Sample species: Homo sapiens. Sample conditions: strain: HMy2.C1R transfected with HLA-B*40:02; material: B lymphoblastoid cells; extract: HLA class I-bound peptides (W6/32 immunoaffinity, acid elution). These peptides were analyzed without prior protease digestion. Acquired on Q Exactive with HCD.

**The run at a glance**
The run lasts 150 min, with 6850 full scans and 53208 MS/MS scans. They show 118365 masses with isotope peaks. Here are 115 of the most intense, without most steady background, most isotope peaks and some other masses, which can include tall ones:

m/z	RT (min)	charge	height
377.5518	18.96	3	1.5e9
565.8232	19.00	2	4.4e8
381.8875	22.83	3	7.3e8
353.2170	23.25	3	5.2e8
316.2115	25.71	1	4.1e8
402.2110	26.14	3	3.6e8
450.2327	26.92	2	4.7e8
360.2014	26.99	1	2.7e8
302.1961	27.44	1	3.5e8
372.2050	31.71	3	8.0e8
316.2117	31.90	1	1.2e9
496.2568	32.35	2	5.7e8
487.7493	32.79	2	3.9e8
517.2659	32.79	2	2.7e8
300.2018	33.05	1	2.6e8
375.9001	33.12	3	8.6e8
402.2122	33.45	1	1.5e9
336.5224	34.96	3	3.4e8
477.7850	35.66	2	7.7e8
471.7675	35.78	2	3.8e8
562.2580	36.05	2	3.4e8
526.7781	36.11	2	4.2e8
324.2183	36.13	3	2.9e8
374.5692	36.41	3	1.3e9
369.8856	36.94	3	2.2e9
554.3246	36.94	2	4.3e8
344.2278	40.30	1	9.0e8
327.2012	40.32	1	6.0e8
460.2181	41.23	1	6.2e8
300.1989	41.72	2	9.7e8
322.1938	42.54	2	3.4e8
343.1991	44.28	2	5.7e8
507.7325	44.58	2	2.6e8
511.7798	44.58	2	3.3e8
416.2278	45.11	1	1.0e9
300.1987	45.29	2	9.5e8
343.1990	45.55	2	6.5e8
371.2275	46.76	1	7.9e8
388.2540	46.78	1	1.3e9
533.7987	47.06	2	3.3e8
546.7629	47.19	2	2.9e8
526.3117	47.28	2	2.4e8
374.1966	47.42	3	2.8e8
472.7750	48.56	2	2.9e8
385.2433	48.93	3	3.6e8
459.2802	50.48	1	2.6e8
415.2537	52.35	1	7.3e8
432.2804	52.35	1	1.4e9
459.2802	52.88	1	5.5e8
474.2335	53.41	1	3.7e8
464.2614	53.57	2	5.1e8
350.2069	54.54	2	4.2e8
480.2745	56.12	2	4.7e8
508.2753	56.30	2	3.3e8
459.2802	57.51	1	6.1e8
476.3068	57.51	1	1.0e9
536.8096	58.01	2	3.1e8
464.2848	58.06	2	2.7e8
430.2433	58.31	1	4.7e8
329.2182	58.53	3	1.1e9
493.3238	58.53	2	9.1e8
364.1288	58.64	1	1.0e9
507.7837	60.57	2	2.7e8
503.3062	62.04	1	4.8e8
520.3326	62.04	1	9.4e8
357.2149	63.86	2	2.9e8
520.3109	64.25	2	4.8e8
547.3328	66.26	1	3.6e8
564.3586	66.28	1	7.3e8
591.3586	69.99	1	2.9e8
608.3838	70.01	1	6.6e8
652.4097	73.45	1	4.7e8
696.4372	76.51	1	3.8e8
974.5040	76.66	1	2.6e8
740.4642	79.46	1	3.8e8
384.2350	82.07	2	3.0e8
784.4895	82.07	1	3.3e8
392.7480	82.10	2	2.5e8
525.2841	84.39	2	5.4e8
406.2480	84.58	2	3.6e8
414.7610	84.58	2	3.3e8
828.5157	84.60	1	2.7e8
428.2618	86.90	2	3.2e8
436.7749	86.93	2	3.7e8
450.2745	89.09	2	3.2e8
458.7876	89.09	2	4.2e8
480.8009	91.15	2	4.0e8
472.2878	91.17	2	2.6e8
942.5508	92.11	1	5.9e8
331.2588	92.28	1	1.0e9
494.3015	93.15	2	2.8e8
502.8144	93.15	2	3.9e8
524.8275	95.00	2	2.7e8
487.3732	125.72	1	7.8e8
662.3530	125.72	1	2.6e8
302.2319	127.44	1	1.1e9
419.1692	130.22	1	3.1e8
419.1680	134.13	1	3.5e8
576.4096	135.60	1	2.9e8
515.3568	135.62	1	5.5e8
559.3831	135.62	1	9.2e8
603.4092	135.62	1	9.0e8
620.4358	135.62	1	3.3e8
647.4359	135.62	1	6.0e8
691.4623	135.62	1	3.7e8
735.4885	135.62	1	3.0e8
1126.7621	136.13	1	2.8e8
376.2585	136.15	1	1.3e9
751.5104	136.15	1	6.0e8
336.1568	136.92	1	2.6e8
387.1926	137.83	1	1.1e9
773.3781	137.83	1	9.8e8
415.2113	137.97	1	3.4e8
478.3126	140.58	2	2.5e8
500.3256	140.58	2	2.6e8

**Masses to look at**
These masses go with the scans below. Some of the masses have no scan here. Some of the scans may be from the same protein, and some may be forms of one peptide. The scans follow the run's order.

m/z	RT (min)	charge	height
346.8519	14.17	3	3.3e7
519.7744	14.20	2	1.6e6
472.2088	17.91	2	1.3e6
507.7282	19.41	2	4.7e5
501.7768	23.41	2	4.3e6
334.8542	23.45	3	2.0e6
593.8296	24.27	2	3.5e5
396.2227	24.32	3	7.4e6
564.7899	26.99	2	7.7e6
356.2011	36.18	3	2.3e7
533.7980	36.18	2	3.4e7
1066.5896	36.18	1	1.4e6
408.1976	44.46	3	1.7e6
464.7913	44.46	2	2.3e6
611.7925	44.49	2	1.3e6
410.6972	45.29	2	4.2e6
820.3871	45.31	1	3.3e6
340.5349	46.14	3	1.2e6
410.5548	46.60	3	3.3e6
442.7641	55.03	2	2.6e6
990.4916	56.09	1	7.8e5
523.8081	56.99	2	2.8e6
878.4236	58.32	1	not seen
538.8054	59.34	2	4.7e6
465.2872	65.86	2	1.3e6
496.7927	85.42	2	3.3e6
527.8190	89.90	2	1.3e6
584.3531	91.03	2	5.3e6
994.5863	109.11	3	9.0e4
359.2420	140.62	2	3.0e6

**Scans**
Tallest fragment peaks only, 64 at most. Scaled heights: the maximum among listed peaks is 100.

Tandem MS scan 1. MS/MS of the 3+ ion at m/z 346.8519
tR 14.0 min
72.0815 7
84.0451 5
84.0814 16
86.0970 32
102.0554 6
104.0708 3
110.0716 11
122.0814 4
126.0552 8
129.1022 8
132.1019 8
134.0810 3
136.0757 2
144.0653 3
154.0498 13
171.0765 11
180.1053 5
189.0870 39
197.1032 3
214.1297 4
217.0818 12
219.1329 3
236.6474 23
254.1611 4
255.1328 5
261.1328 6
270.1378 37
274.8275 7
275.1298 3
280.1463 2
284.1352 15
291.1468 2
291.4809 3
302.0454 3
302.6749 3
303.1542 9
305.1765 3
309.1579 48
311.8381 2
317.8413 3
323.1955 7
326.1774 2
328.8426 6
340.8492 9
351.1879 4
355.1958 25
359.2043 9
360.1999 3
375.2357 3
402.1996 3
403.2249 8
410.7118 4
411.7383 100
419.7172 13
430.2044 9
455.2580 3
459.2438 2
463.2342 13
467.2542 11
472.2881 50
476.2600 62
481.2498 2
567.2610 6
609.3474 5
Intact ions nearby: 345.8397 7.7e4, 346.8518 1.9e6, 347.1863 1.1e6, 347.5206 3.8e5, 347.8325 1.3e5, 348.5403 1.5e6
Identified fragments: 132.10 [y1 +L]; 219.13 [y2 +S]; 375.24 [y3 +R]; 472.29 [y4 +P]; 236.65 [y4(2+)]; 609.35 [y5 +H]; 305.18 [y5(2+)]; 411.74 [y7(2+) +GR]; 274.83 [y7(3+)]; 476.26 [y8(2+) +E]; 317.84 [y8(3+)]; 217.08 [b2 +SE]; 430.20 [b4 +GR]; 567.26 [b5 +H]; 284.14 [b5(2+)]; 410.71 [b7(2+) +PR]; 455.26 [y4-17]; 403.22 [y7-17(2+)]; 467.25 [y8-18(2+)]; 275.13 [b5-18(2+)]; 402.20 [b7-17(2+)]; 189.09 [a2]; 340.85 [precursor-18(3+)]; 214.13 [internal GR]; 254.16 [internal PR]; 351.19 [internal GRH]; 84.05 [E-18 immonium]; 86.10 [L/I immonium]; 102.06 [E immonium]; 110.07 [H immonium]
Possible peptides:
1) SEGRHPRSL | near certain, 99%
From: Protein C1orf43 (C1orf43, Q9BWL3)

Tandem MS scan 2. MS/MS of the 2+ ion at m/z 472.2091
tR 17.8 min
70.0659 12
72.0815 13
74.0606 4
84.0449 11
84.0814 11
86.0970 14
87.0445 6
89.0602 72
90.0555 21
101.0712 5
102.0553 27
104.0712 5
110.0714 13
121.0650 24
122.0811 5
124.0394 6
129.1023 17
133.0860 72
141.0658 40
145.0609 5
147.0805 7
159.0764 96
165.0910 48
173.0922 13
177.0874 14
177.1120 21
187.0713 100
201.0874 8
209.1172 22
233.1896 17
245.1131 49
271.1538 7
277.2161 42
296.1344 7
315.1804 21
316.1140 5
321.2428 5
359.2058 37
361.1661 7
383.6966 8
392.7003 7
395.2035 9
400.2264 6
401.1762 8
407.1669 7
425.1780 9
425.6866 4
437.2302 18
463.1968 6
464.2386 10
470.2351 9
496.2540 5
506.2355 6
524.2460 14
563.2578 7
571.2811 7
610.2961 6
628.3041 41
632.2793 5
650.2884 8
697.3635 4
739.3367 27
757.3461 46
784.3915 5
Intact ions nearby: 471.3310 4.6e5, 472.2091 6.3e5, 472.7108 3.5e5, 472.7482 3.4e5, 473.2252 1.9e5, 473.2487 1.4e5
Identified fragments: 90.06 [y1 +A]; 177.09 [y2 +S]; 470.24 [y5 +HVG]; 571.28 [y6 +T]; 628.30 [y7 +G]; 757.35 [y8 +E]; 187.07 [b2 +GE]; 316.11 [b3 +E]; 610.30 [y7-18]; 739.34 [y8-18]; 159.08 [a2]; 296.13 [internal GTH]; 395.20 [internal GTHV]; 425.18 [internal EGTH]; 72.08 [V immonium]; 74.06 [T immonium]; 84.04 [E-18 immonium]; 102.06 [E immonium]; 110.07 [H immonium]
Possible peptides:
1) GEEGTHVGSA | near certain, 98%
From: 2-oxoisovalerate dehydrogenase subunit alpha, mitochondrial (BCKDHA, P12694)

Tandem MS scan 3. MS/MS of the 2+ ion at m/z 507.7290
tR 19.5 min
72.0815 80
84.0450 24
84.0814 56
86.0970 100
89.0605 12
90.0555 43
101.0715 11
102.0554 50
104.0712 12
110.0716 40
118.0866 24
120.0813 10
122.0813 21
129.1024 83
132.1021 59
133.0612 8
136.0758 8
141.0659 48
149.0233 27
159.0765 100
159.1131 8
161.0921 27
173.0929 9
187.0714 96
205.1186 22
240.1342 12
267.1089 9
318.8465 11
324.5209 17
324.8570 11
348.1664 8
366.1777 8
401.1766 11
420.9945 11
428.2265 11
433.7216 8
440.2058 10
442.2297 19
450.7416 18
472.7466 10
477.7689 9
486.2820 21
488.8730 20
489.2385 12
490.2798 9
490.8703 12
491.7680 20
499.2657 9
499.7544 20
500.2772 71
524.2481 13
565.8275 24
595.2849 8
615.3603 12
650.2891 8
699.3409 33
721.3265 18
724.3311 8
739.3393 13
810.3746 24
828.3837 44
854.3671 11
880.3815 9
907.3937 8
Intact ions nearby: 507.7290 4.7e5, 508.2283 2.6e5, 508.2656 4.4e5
Compared with scan 2, the neutral mass is about 71.04 Da heavier. Shared peaks include that scan's b2 and y1. Moved by the same mass: that scan's y7 to 699.34 (y8 here), y8 to 828.38 (y9 here).
Identified fragments: 90.06 [y1 +A]; 161.09 [y2 +A]; 699.34 [y8]; 828.38 [y9 +E]; 187.07 [b2 +GE]; 854.37 [b9]; 810.37 [y9-18]; 907.39 [b10-18]; 159.08 [a2]; 72.08 [V immonium]; 84.05 [E-18 immonium]; 102.06 [E immonium]; 110.07 [H immonium]
Possible peptides:
1) GEEGTHVGSAA | very likely, 90%
From: 2-oxoisovalerate dehydrogenase subunit alpha, mitochondrial (BCKDHA, P12694)

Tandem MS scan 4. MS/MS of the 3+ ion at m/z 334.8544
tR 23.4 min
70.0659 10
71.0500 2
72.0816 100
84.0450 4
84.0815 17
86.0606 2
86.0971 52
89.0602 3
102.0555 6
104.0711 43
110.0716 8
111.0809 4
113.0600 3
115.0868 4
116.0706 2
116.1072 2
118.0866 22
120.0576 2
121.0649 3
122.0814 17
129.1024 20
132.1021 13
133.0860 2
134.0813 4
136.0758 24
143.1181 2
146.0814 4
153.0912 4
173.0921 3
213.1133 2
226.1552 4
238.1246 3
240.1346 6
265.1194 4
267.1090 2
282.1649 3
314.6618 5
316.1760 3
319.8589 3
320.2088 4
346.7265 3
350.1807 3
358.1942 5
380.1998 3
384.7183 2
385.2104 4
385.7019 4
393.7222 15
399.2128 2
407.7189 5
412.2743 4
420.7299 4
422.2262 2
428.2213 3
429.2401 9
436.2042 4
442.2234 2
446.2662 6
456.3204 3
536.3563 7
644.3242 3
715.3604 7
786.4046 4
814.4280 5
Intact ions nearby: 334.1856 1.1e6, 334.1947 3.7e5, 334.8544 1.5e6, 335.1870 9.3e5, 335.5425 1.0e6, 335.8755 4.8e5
Identified fragments: 118.09 [y1 +V]; 644.32 [b5]; 814.43 [b7 +VA]; 407.72 [b7(2+)]; 240.13 [b2-18]; 121.06 [b2-17(2+)]; 399.21 [b7-17(2+)]; 72.08 [V immonium]; 84.05 [E-18 immonium]; 84.08 [K-17 immonium]; 102.06 [E immonium]
Possible peptides:
1) KEKEEVAAV | very likely, 90%
From: Sperm surface protein Sp17 (SPA17, Q15506)

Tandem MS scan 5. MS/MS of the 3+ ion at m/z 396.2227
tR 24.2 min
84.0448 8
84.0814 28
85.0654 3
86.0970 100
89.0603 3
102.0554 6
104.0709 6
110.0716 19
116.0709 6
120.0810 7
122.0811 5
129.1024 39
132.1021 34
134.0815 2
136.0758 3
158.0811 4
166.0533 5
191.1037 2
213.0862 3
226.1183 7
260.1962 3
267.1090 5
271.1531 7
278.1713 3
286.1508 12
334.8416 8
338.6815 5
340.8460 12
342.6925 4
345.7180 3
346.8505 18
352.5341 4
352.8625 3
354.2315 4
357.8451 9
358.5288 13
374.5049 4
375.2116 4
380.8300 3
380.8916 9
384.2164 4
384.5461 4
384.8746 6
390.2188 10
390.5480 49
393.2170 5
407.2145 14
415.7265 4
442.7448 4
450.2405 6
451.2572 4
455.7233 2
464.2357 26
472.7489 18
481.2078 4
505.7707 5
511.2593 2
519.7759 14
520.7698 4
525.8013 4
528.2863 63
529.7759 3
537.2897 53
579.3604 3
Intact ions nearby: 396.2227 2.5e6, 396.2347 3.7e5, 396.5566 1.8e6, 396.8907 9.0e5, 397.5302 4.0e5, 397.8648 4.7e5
Identified fragments: 132.10 [y1 +L]; 260.20 [y2 +K]; 451.26 [y7(2+)]; 286.15 [b2 +RE]; 278.17 [b4(2+) +IR]; 342.69 [b5(2+) +E]; 407.21 [b6(2+) +E]; 464.24 [b7(2+) +N]; 528.29 [b8(2+) +K]; 442.74 [y7-17(2+)]; 455.72 [b7-17(2+)]; 390.22 [precursor-18(3+)]; 390.55 [precursor-17(3+)]; 84.04 [E-18 immonium]; 84.08 [K-17 immonium]; 86.10 [L/I immonium]; 102.06 [E immonium]
Possible peptides:
1) REIREENKL | near certain, 99%
From: Abnormal spindle-like microcephaly-associated protein (ASPM, Q8IZT6)

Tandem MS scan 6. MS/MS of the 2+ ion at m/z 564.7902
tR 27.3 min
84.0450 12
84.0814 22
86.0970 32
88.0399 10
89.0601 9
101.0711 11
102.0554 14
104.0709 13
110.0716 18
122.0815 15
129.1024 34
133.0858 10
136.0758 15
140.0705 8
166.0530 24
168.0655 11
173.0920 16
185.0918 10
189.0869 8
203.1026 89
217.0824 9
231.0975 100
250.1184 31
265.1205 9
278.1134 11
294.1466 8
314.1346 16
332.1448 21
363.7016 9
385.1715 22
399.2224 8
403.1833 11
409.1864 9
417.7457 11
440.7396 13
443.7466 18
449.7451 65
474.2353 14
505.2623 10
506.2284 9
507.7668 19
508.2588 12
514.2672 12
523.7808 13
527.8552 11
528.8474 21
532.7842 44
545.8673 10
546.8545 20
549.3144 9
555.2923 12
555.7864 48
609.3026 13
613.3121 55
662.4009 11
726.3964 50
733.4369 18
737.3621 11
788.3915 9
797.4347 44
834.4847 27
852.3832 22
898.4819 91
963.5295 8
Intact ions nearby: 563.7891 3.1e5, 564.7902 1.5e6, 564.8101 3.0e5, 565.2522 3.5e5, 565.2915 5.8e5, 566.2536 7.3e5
Identified fragments: 166.05 [y1 +M(ox)]; 294.15 [y2 +K]; 613.31 [y4 +YR]; 726.40 [y5 +L]; 363.70 [y5(2+)]; 797.43 [y6 +A]; 399.22 [y6(2+)]; 898.48 [y7 +T]; 449.75 [y7(2+)]; 514.27 [y8(2+) +E]; 231.10 [b2 +TE]; 332.14 [b3 +T]; 403.18 [b4 +A]; 963.53 [b8]; 549.31 [y4-64]; 662.40 [y5-64]; 733.44 [y6-64]; 834.48 [y7-64]; 417.75 [y7-64(2+)]; 440.74 [y7-18(2+)]; 505.26 [y8-18(2+)]; 314.13 [b3-18]; 385.17 [b4-18]; 203.10 [a2]; 555.79 [precursor-18(2+)]; 173.09 [internal TA]; 84.05 [E-18 immonium]; 84.08 [K-17 immonium]; 86.10 [L/I immonium]; 102.06 [E immonium]; 136.08 [Y immonium]
Possible peptides:
1) TETALYRKM(ox) | near certain, 99%
From: Peptidyl-prolyl cis-trans isomerase FKBP8 (FKBP8, Q14318)

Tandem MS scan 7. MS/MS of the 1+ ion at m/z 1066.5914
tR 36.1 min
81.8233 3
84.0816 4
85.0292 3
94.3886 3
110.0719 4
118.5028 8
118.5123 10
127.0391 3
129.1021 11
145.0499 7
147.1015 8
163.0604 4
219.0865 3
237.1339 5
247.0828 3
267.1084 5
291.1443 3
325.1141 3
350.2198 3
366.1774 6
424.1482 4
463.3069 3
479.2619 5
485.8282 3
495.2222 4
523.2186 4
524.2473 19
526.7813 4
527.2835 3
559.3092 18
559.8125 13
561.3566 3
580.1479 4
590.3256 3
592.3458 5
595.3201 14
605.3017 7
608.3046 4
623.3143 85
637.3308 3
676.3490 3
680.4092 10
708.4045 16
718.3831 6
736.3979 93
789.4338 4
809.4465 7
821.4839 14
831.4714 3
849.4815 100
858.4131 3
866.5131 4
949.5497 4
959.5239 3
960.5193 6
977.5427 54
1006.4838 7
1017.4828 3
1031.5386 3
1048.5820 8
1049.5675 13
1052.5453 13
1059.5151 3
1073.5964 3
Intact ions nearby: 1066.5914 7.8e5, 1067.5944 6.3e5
Identified fragments: 680.41 [y6]; 809.45 [y7 +E]; 524.25 [b4]; 623.31 [b5 +V]; 736.40 [b6 +I]; 849.48 [b7 +I]; 977.54 [b8 +Q]; 605.30 [b5-18]; 718.38 [b6-18]; 831.47 [b7-18]; 959.52 [b8-18]; 960.52 [b8-17]; 595.32 [a5]; 708.40 [a6]; 821.48 [a7]; 949.55 [a8]; 1048.58 [precursor-18]; 1049.57 [precursor-17]; 237.13 [internal HV]; 267.11 [internal EH]; 350.22 [internal HVI]; 366.18 [internal EHV]; 479.26 [internal EHVI]; 495.22 [internal EEHV]; 84.08 [K-17 immonium]; 110.07 [H immonium]
Possible peptides:
1) KEEHVIIQA | near certain, 99%
From: HLA class II histocompatibility antigen, DR alpha chain (HLA-DRA, P01903)

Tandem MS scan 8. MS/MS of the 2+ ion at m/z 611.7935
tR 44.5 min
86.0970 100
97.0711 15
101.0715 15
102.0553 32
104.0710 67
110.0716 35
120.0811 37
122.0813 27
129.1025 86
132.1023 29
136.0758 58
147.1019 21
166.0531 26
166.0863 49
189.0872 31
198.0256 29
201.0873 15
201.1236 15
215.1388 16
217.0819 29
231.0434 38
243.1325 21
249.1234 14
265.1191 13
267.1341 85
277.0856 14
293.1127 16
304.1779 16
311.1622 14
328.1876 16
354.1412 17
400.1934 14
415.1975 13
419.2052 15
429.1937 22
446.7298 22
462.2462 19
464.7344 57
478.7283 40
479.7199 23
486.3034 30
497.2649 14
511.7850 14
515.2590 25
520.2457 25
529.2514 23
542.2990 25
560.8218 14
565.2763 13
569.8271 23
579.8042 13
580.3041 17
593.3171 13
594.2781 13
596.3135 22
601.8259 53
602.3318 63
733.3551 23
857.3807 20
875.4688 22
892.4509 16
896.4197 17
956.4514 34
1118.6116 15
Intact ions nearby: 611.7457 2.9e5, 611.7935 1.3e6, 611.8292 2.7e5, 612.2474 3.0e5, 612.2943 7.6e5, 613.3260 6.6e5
Identified fragments: 166.09 [y1 +F]; 267.13 [y2 +T]; 217.08 [b2 +SE]; 354.14 [b3 +H]; 857.38 [b7]; 429.19 [b7(2+)]; 956.45 [b8 +V]; 478.73 [b8(2+)]; 529.25 [b9(2+) +T]; 249.12 [y2-18]; 892.45 [b8-64]; 520.25 [b9-18(2+)]; 189.09 [a2]; 102.06 [E immonium]; 110.07 [H immonium]; 120.08 [F immonium]
Possible peptides:
1) SEHKVM(ox)EVTF | near certain, 99%
From: FMR1-interacting protein NUFIP2 (NUFIP2, Q7Z417)

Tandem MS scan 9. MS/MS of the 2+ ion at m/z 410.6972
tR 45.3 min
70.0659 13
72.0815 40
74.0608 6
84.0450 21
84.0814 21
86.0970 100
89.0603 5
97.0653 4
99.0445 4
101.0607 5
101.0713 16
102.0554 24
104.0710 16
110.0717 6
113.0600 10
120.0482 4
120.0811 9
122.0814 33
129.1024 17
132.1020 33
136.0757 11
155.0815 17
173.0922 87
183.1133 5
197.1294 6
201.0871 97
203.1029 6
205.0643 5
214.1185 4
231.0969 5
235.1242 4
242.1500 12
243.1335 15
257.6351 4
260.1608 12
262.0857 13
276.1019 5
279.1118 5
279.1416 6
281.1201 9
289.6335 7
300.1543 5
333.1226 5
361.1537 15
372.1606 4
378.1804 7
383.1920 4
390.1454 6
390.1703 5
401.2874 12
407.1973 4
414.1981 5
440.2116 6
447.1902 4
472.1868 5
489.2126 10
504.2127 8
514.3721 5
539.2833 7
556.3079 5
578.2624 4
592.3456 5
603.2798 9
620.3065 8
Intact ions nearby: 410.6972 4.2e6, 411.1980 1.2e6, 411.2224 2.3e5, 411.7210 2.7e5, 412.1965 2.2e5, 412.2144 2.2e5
Identified fragments: 132.10 [y1 +L]; 260.16 [y2 +Q]; 407.20 [y3 +M(ox)]; 620.31 [y6 +VGG]; 201.09 [b2 +AE]; 300.15 [b3 +V]; 414.20 [b5 +GG]; 242.15 [y2-18]; 243.13 [y2-17]; 390.17 [y3-17]; 447.19 [y4-17]; 504.21 [y5-17]; 556.31 [y6-64]; 603.28 [y6-17]; 173.09 [a2]; 205.06 [internal GM(ox)]; 214.12 [internal VGG]; 262.09 [internal GGM(ox)]; 276.10 [internal M(ox)Q]; 333.12 [internal GM(ox)Q]; 361.15 [internal VGGM(ox)]; 390.15 [internal GGM(ox)Q]; 72.08 [V immonium]; 84.05 [E-18 immonium]; 86.10 [L/I immonium]; 101.07 [Q immonium]; 102.06 [E immonium]
Possible peptides:
1) AEVGGM(ox)QL | likely, 75%
2) AENVM(ox)QI | long shot, 10%
More than one peptide fits the precursor and some of the fragments.

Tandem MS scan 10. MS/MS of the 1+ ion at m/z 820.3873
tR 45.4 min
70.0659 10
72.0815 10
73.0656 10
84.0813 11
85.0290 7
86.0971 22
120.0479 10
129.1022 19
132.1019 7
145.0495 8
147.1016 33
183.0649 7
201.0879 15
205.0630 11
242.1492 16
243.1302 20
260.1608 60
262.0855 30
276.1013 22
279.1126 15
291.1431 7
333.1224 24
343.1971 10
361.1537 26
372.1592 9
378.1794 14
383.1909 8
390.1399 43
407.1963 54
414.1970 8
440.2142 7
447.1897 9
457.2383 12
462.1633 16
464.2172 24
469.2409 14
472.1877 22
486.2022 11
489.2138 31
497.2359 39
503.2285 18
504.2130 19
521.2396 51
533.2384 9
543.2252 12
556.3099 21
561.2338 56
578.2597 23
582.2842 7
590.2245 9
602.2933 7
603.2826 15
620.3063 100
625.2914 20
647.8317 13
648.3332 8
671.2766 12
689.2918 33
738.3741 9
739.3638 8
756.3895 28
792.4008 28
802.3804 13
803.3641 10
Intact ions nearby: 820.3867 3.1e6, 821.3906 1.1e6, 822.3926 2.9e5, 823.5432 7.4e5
Identified fragments: 132.10 [y1 +L]; 260.16 [y2 +Q]; 407.20 [y3 +M(ox)]; 464.22 [y4 +G]; 521.24 [y5 +G]; 620.31 [y6 +V]; 201.09 [b2 +AE]; 414.20 [b5 +VGG]; 561.23 [b6 +M(ox)]; 689.29 [b7 +Q]; 242.15 [y2-18]; 343.20 [y3-64]; 447.19 [y4-17]; 457.24 [y5-64]; 504.21 [y5-17]; 556.31 [y6-64]; 603.28 [y6-17]; 497.24 [b6-64]; 543.23 [b6-18]; 625.29 [b7-64]; 671.28 [b7-18]; 533.24 [a6]; 756.39 [precursor-64]; 802.38 [precursor-18]; 803.36 [precursor-17]; 205.06 [internal GM(ox)]; 262.09 [internal GGM(ox)]; 276.10 [internal M(ox)Q]; 333.12 [internal GM(ox)Q]; 361.15 [internal VGGM(ox)]; 72.08 [V immonium]; 86.10 [L/I immonium]
Possible peptides:
1) AEVGGM(ox)QL | very likely, 90%

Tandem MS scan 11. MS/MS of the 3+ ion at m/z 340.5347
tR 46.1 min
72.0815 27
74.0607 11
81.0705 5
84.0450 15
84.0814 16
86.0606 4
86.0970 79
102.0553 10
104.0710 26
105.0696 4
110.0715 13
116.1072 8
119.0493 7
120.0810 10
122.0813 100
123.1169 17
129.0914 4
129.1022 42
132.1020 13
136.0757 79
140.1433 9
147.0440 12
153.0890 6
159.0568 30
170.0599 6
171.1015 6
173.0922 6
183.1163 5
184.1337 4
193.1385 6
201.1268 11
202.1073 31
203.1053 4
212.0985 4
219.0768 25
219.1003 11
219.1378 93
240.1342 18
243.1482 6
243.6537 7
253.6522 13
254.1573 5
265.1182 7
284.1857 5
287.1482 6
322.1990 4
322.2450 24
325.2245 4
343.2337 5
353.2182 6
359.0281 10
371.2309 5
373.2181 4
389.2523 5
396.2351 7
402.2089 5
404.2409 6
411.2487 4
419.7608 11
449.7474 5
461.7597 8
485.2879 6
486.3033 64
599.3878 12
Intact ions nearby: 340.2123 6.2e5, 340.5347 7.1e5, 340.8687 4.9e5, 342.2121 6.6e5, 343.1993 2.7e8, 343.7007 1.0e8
Identified fragments: 132.10 [y1 +L]; 389.25 [y3 +RT]; 486.30 [y4 +P]; 243.65 [y4(2+)]; 599.39 [y5 +I]; 419.76 [y7-18(2+)]; 265.12 [a2]; 353.22 [internal EKI-18]; 371.23 [internal EKI]; 74.06 [T immonium]; 84.05 [E-18 immonium]; 84.08 [K-17 immonium]; 86.10 [L/I immonium]; 102.06 [E immonium]; 136.08 [Y immonium]
Possible peptides:
1) YEKIPRTL | near certain, 98%
From: Nucleolar complex protein 3 homolog (NOC3L, Q8WTT2)

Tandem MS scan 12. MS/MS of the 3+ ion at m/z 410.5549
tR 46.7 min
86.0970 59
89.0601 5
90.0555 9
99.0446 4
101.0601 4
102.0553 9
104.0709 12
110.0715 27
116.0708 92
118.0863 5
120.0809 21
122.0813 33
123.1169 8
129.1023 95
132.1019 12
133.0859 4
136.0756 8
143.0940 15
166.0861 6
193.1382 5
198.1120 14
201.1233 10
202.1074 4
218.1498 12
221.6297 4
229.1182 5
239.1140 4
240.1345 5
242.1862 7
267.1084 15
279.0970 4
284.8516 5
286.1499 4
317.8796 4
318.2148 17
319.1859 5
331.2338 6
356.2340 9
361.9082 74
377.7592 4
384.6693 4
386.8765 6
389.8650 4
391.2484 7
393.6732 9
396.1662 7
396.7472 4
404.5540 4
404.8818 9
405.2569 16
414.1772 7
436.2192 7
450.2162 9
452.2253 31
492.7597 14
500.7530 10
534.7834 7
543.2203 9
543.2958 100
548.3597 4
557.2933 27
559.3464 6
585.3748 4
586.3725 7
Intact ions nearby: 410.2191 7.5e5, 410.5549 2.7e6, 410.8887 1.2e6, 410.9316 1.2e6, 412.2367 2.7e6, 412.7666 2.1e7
Identified fragments: 90.06 [y1 +A]; 218.15 [y2 +K]; 331.23 [y3 +L]; 559.35 [y5 +DI]; 267.11 [b2 +HE]; 414.18 [b3 +F]; 543.22 [b4 +E]; 393.67 [b6(2+) +KD]; 450.22 [b7(2+) +I]; 201.12 [y2-17]; 396.17 [b3-18]; 384.67 [b6-18(2+)]; 239.11 [a2]; 404.55 [precursor-18(3+)]; 404.88 [precursor-17(3+)]; 86.10 [L/I immonium]; 102.06 [E immonium]; 110.07 [H immonium]; 120.08 [F immonium]
Possible peptides:
1) HEFEKDILKA | near certain, 99%
From: Cilia- and flagella-associated protein 263 (CFAP263, Q9H0I3)

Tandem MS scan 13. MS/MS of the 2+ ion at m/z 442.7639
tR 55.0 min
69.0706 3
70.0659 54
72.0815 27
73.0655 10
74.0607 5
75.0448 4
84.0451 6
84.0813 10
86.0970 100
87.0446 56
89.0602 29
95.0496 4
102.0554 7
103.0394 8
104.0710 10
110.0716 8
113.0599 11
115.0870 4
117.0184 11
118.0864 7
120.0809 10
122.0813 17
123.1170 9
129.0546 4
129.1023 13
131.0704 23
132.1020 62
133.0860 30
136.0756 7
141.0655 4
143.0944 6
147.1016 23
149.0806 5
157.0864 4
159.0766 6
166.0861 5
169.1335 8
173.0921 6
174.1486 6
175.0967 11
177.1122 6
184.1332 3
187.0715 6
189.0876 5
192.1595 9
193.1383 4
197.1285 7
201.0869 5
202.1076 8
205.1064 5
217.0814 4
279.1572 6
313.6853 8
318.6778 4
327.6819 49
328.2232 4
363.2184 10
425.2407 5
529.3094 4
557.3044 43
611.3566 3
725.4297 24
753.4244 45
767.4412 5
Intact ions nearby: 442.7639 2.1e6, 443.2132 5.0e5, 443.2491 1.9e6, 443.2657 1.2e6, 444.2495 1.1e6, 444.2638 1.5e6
Identified fragments: 132.10 [y1 +I]; 328.22 [y3 +PV]; 217.08 [b2 +SE]; 557.30 [b5 +RIA]; 279.16 [b5(2+)]; 327.68 [b6(2+) +P]; 753.42 [b7 +V]; 318.68 [b6-18(2+)]; 189.09 [a2]; 529.31 [a5]; 725.43 [a7]; 169.13 [internal PV-28]; 197.13 [internal PV]; 70.07 [P immonium]; 72.08 [V immonium]; 84.05 [E-18 immonium]; 86.10 [L/I immonium]; 102.06 [E immonium]
Possible peptides:
1) SERIAPVI | very likely, 90%
From: Ribonuclease P protein subunit p38 (RPP38, P78345)

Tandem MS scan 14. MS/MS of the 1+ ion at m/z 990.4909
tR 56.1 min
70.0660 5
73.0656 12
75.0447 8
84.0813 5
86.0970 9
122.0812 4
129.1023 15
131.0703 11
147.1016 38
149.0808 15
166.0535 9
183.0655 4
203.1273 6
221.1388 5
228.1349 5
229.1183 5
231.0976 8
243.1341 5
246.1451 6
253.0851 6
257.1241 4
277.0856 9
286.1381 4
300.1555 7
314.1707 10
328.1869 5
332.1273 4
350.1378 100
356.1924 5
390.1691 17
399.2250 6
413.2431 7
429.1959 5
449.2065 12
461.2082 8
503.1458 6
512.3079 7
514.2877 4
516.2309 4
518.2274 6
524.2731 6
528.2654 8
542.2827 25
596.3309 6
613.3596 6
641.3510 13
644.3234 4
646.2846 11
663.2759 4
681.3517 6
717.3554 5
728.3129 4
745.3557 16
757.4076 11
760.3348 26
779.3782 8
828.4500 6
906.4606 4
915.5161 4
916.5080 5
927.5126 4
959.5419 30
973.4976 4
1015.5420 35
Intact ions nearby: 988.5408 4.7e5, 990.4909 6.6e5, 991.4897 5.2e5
Identified fragments: 246.15 [y2 +QV]; 277.09 [b2 +M(ox)E]; 390.17 [b3 +I]; 461.21 [b4 +A]; 518.23 [b5 +G]; 646.28 [b6 +Q]; 745.36 [b7 +V]; 228.13 [y2-18]; 86.10 [L/I immonium]
Possible peptides:
1) M(ox)EIAGQVQV | very likely, 90%
From: Guanylate cyclase soluble subunit beta-1 (GUCY1B1, Q02153)
Probable second peptide in the scan: LEAVEVPSM(ox) (1+), giving 166.05 [y1]; 243.13 [b2]; 253.09 [y2]; 314.17 [b3]; 350.14 [y3]; 413.24 [b4]; 449.21 [y4]; 542.28 [b5]; 641.35 [b6]

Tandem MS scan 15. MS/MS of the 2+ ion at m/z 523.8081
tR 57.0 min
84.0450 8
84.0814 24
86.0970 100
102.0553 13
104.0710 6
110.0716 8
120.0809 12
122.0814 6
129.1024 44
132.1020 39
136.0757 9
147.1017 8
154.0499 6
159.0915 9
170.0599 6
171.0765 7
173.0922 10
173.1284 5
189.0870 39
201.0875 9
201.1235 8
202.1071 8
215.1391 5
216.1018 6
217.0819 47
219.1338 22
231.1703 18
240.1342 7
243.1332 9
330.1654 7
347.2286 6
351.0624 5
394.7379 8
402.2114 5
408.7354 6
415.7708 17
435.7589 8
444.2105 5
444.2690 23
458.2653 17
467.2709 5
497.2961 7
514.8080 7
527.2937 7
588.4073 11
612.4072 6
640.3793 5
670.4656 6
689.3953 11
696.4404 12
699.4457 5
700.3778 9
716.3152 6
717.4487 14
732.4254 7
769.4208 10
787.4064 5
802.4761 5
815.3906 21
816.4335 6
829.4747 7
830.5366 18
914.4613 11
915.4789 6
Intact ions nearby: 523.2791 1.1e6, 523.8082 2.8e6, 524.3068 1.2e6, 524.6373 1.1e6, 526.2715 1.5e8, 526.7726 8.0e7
Identified fragments: 132.10 [y1 +L]; 219.13 [y2 +S]; 347.23 [y3 +K]; 588.41 [y5 +KL]; 717.45 [y6 +E]; 830.54 [y7 +L]; 415.77 [y7(2+)]; 217.08 [b2 +SE]; 330.17 [b3 +L]; 458.27 [b8(2+)]; 201.12 [y2-18]; 699.45 [y6-18]; 189.09 [a2]; 514.81 [precursor-18(2+)]; 215.14 [internal EL-28]; 243.13 [internal EL]; 84.05 [E-18 immonium]; 84.08 [K-17 immonium]; 86.10 [L/I immonium]; 102.06 [E immonium]
Possible peptides:
1) SELEKLKSL | near certain, 99%
From: Leucine zipper protein 1 (LUZP1, Q86V48)

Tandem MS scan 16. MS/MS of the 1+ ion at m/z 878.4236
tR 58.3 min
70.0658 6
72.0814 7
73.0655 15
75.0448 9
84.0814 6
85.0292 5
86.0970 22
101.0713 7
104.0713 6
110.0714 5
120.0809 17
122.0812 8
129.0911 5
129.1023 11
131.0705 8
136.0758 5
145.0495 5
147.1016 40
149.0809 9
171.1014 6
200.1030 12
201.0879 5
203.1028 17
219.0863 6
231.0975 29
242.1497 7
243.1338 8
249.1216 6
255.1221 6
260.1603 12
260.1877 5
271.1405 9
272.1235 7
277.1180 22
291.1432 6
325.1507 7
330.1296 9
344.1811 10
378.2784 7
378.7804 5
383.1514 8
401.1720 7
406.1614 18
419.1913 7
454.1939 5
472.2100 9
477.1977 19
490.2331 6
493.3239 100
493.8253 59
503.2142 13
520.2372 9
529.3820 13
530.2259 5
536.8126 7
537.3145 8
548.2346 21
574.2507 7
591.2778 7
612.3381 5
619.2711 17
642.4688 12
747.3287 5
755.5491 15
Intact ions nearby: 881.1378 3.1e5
Identified fragments: 260.16 [y2 +QL]; 277.12 [b2 +FE]; 406.16 [b3 +E]; 477.20 [b4 +A]; 548.23 [b5 +A]; 619.27 [b6 +A]; 747.33 [b7 +Q]; 242.15 [y2-18]; 530.23 [b5-18]; 249.12 [a2]; 520.24 [a5]; 591.28 [a6]; 271.14 [internal AAQ]; 272.12 [internal EAA]; 330.13 [internal EEA]; 86.10 [L/I immonium]; 101.07 [Q immonium]; 120.08 [F immonium]
Possible peptides:
1) FEEAAAQL | near certain, 99%
From: General transcription factor 3C polypeptide 4 (GTF3C4, Q9UKN8)

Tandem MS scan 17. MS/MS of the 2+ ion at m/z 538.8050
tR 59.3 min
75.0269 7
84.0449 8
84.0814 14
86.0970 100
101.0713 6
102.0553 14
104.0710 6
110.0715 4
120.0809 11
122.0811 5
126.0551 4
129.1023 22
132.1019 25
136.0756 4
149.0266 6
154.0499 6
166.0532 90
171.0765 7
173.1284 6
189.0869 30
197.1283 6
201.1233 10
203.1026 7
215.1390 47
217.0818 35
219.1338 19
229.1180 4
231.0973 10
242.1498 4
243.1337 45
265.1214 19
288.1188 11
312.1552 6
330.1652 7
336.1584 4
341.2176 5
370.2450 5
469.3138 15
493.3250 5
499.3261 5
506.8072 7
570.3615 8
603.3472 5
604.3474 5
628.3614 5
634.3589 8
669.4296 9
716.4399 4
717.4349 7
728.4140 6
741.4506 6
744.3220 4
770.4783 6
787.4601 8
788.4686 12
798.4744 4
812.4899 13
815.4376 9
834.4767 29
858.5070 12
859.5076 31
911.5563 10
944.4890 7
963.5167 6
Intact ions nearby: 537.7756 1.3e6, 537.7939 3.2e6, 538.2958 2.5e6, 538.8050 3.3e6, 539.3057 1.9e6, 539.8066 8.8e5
Identified fragments: 166.05 [y1 +M(ox)]; 265.12 [y2 +V]; 336.16 [y3 +A]; 634.36 [y6 +KGI]; 834.48 [y8 +SI]; 963.52 [y9 +E]; 243.13 [b2 +LE]; 330.17 [b3 +S]; 628.36 [b6 +IKG]; 741.45 [b7 +I]; 812.49 [b8 +A]; 911.56 [b9 +V]; 201.12 [y2-64]; 570.36 [y6-64]; 770.48 [y8-64]; 312.16 [b3-18]; 215.14 [a2]; 506.81 [precursor-64(2+)]; 189.09 [internal ES-28]; 217.08 [internal ES]; 242.15 [internal GIA]; 341.22 [internal GIAV]; 370.25 [internal KGIA]; 84.04 [E-18 immonium]; 84.08 [K-17 immonium]; 86.10 [L/I immonium]; 102.06 [E immonium]
Possible peptides:
1) LESIKGIAVM(ox) | near certain, 99%
From: Sideroflexin-4 (SFXN4, Q6P4A7)

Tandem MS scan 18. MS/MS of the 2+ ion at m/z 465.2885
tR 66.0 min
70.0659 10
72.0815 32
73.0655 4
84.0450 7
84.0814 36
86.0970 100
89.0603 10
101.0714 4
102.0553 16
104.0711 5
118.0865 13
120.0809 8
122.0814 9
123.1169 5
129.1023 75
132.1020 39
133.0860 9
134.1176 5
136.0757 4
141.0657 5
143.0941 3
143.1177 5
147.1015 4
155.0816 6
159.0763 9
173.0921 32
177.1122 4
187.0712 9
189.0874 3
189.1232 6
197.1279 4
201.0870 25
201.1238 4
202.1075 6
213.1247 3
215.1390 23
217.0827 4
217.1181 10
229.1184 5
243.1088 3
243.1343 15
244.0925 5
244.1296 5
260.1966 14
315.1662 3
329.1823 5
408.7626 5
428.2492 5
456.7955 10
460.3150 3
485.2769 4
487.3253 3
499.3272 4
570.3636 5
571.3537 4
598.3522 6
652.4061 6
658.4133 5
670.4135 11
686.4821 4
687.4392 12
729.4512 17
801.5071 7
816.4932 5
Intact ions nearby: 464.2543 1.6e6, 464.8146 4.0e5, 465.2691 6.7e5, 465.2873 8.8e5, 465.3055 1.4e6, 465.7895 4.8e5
Relative to scan 17, the neutral mass is about 147.03 Da lighter. The peaks in common include scan 17's b2. Moved by the same mass: scan 17's y2 to 118.09 (y1 here), y3 to 189.12 (y2 here), y6 to 487.33 (y5 here), y8 to 687.44 (y7 here), y9 to 816.49 (y8 here).
Identified fragments: 118.09 [y1 +V]; 189.12 [y2 +A]; 487.33 [y5 +KGI]; 687.44 [y7 +SI]; 816.49 [y8 +E]; 243.13 [b2 +LE]; 571.35 [b5 +SIK]; 670.41 [y7-17]; 215.14 [a2]; 72.08 [V immonium]; 84.05 [E-18 immonium]; 84.08 [K-17 immonium]; 86.10 [L/I immonium]; 102.06 [E immonium]
Possible peptides:
1) LESIKGIAV | near certain, 99%
From: Sideroflexin-4 (SFXN4, Q6P4A7)

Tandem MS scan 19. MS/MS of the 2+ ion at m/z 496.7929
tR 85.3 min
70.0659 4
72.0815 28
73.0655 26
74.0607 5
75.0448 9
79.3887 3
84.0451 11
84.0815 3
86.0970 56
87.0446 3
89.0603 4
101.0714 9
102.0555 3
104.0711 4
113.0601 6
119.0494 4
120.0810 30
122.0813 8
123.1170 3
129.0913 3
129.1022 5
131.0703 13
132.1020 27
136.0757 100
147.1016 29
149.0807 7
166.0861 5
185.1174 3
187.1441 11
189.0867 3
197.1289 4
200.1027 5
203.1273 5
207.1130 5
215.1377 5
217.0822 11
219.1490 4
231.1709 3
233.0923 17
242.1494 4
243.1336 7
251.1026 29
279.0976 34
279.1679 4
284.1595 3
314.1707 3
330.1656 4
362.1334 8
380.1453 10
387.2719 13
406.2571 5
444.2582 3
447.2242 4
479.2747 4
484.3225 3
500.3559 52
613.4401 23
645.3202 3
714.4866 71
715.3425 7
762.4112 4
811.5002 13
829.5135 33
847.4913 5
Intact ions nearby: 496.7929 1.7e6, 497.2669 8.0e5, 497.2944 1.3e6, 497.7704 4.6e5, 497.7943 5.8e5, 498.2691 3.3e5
Identified fragments: 132.10 [y1 +L]; 231.17 [y2 +V]; 387.27 [y3 +R]; 500.36 [y4 +L]; 613.44 [y5 +I]; 714.49 [y6 +T]; 829.51 [y7 +D]; 279.10 [b2 +YD]; 380.15 [b3 +T]; 762.41 [b6 +ILR]; 811.50 [y7-18]; 406.26 [y7-18(2+)]; 362.13 [b3-18]; 251.10 [a2]; 187.14 [internal TI-28]; 189.09 [internal DT-28]; 197.13 [internal TI-18]; 215.14 [internal TI]; 217.08 [internal DT]; 330.17 [internal DTI]; 484.32 [internal TILR]; 72.08 [V immonium]; 74.06 [T immonium]; 86.10 [L/I immonium]; 136.08 [Y immonium]
Possible peptides:
1) YDTILRVL | near certain, 99%
From: Guanylate cyclase soluble subunit beta-1 (GUCY1B1, Q02153)

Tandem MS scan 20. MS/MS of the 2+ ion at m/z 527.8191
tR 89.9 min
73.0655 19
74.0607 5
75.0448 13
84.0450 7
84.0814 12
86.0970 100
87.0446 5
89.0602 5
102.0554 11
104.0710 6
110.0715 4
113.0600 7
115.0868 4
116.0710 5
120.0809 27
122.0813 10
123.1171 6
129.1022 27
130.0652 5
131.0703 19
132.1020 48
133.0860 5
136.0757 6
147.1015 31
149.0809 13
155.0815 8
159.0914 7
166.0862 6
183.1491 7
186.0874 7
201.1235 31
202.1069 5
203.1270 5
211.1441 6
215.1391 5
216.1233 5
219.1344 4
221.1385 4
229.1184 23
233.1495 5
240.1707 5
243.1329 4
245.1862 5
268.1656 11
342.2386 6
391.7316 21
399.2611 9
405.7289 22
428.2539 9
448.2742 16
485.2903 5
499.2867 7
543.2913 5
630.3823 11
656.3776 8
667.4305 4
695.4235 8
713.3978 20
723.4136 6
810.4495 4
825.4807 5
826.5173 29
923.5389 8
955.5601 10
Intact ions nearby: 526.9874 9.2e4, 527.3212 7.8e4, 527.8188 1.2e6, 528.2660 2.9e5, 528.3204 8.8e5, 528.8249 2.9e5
Identified fragments: 132.10 [y1 +L]; 245.19 [y2 +I]; 342.24 [y3 +P]; 399.26 [y4 +G]; 826.52 [y7 +KWL]; 955.56 [y8 +E]; 229.12 [b2 +VE]; 543.29 [b4 +KW]; 656.38 [b5 +L]; 713.40 [b6 +G]; 810.45 [b7 +P]; 405.73 [b7(2+)]; 923.54 [b8 +I]; 201.12 [a2]; 155.08 [internal GP]; 183.15 [internal PI-28]; 211.14 [internal PI]; 268.17 [internal LGP]; 485.29 [internal KWLG]; 84.05 [E-18 immonium]; 84.08 [K-17 immonium]; 86.10 [L/I immonium]; 102.06 [E immonium]; 159.09 [W immonium]
Possible peptides:
1) VEKWLGPIL | near certain, 99%
From: Methionine synthase (MTR, Q99707)

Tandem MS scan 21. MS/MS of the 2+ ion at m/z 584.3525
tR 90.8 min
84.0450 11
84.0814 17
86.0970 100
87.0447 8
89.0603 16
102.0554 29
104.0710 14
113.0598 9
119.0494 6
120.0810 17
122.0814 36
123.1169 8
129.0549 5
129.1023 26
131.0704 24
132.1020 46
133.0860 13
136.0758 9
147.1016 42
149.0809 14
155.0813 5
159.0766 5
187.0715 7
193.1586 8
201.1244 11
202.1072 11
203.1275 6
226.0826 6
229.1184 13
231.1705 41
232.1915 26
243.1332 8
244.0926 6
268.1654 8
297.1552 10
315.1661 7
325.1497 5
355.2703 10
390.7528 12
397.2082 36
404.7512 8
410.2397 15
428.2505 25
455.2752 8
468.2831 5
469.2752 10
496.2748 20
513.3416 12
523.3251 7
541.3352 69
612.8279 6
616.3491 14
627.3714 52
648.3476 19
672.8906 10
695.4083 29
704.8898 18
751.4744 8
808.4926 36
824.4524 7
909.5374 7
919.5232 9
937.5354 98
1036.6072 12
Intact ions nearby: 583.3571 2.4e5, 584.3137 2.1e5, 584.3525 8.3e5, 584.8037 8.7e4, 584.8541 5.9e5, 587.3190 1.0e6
Identified fragments: 132.10 [y1 +L]; 231.17 [y2 +V]; 627.37 [y6]; 187.07 [b2 +GE]; 315.17 [b3 +K]; 428.25 [b4 +L]; 541.34 [b5 +L]; 695.41 [b7 +PG]; 808.49 [b8 +I]; 404.75 [b8(2+)]; 937.54 [b9 +E]; 469.28 [b9(2+)]; 1036.61 [b10 +V]; 297.16 [b3-18]; 410.24 [b4-18]; 523.33 [b5-18]; 919.52 [b9-18]; 159.08 [a2]; 513.34 [a5]; 909.54 [a9]; 155.08 [internal PG]; 201.12 [internal EV-28]; 229.12 [internal EV]; 243.13 [internal IE]; 268.17 [internal LPG]; 355.27 [internal KLL]; 397.21 [internal PGIE]; 496.27 [internal PGIEV]; 84.05 [E-18 immonium]; 84.08 [K-17 immonium]; 86.10 [L/I immonium]; 102.06 [E immonium]
Possible peptides:
1) GEKLLPGIEVL | near certain, 99%
From: Protein O-GlcNAcase (OGA, O60502)

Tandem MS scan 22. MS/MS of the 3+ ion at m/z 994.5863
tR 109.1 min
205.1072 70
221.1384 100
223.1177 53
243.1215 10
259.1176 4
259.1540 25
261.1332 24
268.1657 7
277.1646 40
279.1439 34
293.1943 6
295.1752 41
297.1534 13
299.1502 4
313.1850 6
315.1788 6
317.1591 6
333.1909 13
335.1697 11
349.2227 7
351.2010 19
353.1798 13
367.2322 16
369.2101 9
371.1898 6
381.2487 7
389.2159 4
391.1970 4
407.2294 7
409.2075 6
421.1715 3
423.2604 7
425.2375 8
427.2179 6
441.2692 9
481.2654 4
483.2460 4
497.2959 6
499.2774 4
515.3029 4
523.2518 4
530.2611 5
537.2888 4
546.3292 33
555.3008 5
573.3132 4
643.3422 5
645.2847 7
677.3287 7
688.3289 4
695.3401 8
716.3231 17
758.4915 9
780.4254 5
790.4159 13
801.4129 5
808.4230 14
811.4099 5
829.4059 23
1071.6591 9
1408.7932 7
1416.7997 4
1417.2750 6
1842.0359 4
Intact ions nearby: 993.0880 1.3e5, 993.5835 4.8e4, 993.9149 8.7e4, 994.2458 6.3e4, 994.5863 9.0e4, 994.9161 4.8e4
Identified fragments: none made
Possible peptides: no peptide assigned

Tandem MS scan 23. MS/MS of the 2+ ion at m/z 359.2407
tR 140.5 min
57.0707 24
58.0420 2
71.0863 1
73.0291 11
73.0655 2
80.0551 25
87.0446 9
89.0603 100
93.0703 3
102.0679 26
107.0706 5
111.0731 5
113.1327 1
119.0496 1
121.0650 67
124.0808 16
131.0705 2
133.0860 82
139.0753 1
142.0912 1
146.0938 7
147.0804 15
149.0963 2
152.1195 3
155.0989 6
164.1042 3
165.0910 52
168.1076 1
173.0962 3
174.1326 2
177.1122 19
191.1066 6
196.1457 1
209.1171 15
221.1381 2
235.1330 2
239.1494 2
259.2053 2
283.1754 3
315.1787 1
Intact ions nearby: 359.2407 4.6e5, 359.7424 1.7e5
Identified fragments: none made
Possible peptides: unknown

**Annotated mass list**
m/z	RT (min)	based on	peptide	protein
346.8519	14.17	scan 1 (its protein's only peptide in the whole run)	SEGRHPRSL	C1orf43 (rests on one peptide)
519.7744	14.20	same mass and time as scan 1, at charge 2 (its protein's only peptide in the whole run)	SEGRHPRSL	C1orf43 (rests on one peptide)
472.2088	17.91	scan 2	GEEGTHVGSA	BCKDHA
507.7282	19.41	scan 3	GEEGTHVGSAA	BCKDHA
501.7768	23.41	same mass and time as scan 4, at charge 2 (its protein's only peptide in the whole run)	KEKEEVAAV	SPA17 (rests on one peptide)
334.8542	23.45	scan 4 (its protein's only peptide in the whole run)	KEKEEVAAV	SPA17 (rests on one peptide)
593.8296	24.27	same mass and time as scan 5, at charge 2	REIREENKL	ASPM
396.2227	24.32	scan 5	REIREENKL	ASPM
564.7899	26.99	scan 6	TETALYRKM(ox)	FKBP8
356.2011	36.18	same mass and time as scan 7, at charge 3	KEEHVIIQA	HLA-DRA
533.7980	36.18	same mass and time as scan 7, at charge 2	KEEHVIIQA	HLA-DRA
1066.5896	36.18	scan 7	KEEHVIIQA	HLA-DRA
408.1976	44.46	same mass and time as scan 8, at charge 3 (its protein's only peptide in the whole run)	SEHKVM(ox)EVTF	NUFIP2 (rests on one peptide)
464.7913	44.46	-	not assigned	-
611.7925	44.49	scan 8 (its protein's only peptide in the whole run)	SEHKVM(ox)EVTF	NUFIP2 (rests on one peptide)
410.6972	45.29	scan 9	AEVGGM(ox)QL (uncertain)	-
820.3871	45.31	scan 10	AEVGGM(ox)QL	-
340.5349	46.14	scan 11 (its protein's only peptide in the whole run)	YEKIPRTL	NOC3L (rests on one peptide)
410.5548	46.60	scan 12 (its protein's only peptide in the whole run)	HEFEKDILKA	CFAP263 (rests on one peptide)
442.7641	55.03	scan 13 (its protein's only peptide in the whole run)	SERIAPVI	RPP38 (rests on one peptide)
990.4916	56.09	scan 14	M(ox)EIAGQVQV	GUCY1B1
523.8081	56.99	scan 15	SELEKLKSL	LUZP1
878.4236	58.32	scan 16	FEEAAAQL	GTF3C4
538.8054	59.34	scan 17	LESIKGIAVM(ox)	SFXN4
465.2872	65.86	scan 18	LESIKGIAV	SFXN4
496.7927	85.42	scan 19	YDTILRVL	GUCY1B1
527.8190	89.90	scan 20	VEKWLGPIL	MTR
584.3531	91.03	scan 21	GEKLLPGIEVL	OGA
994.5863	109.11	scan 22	not assigned	-
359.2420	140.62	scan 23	not assigned	-

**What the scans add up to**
- Scans 2 and 3: 2 peptides of 2-oxoisovalerate dehydrogenase subunit alpha, mitochondrial (BCKDHA, P12694). These scans cover residues 136-146 of its 445 residues.
- Scans 14 and 19: 2 peptides of Guanylate cyclase soluble subunit beta-1 (GUCY1B1, Q02153). These scans cover residues 83-90 and 504-512 of its 619 residues.
- Scans 17 and 18: 2 peptides of Sideroflexin-4 (SFXN4, Q6P4A7). These scans cover residues 219-228 of its 337 residues.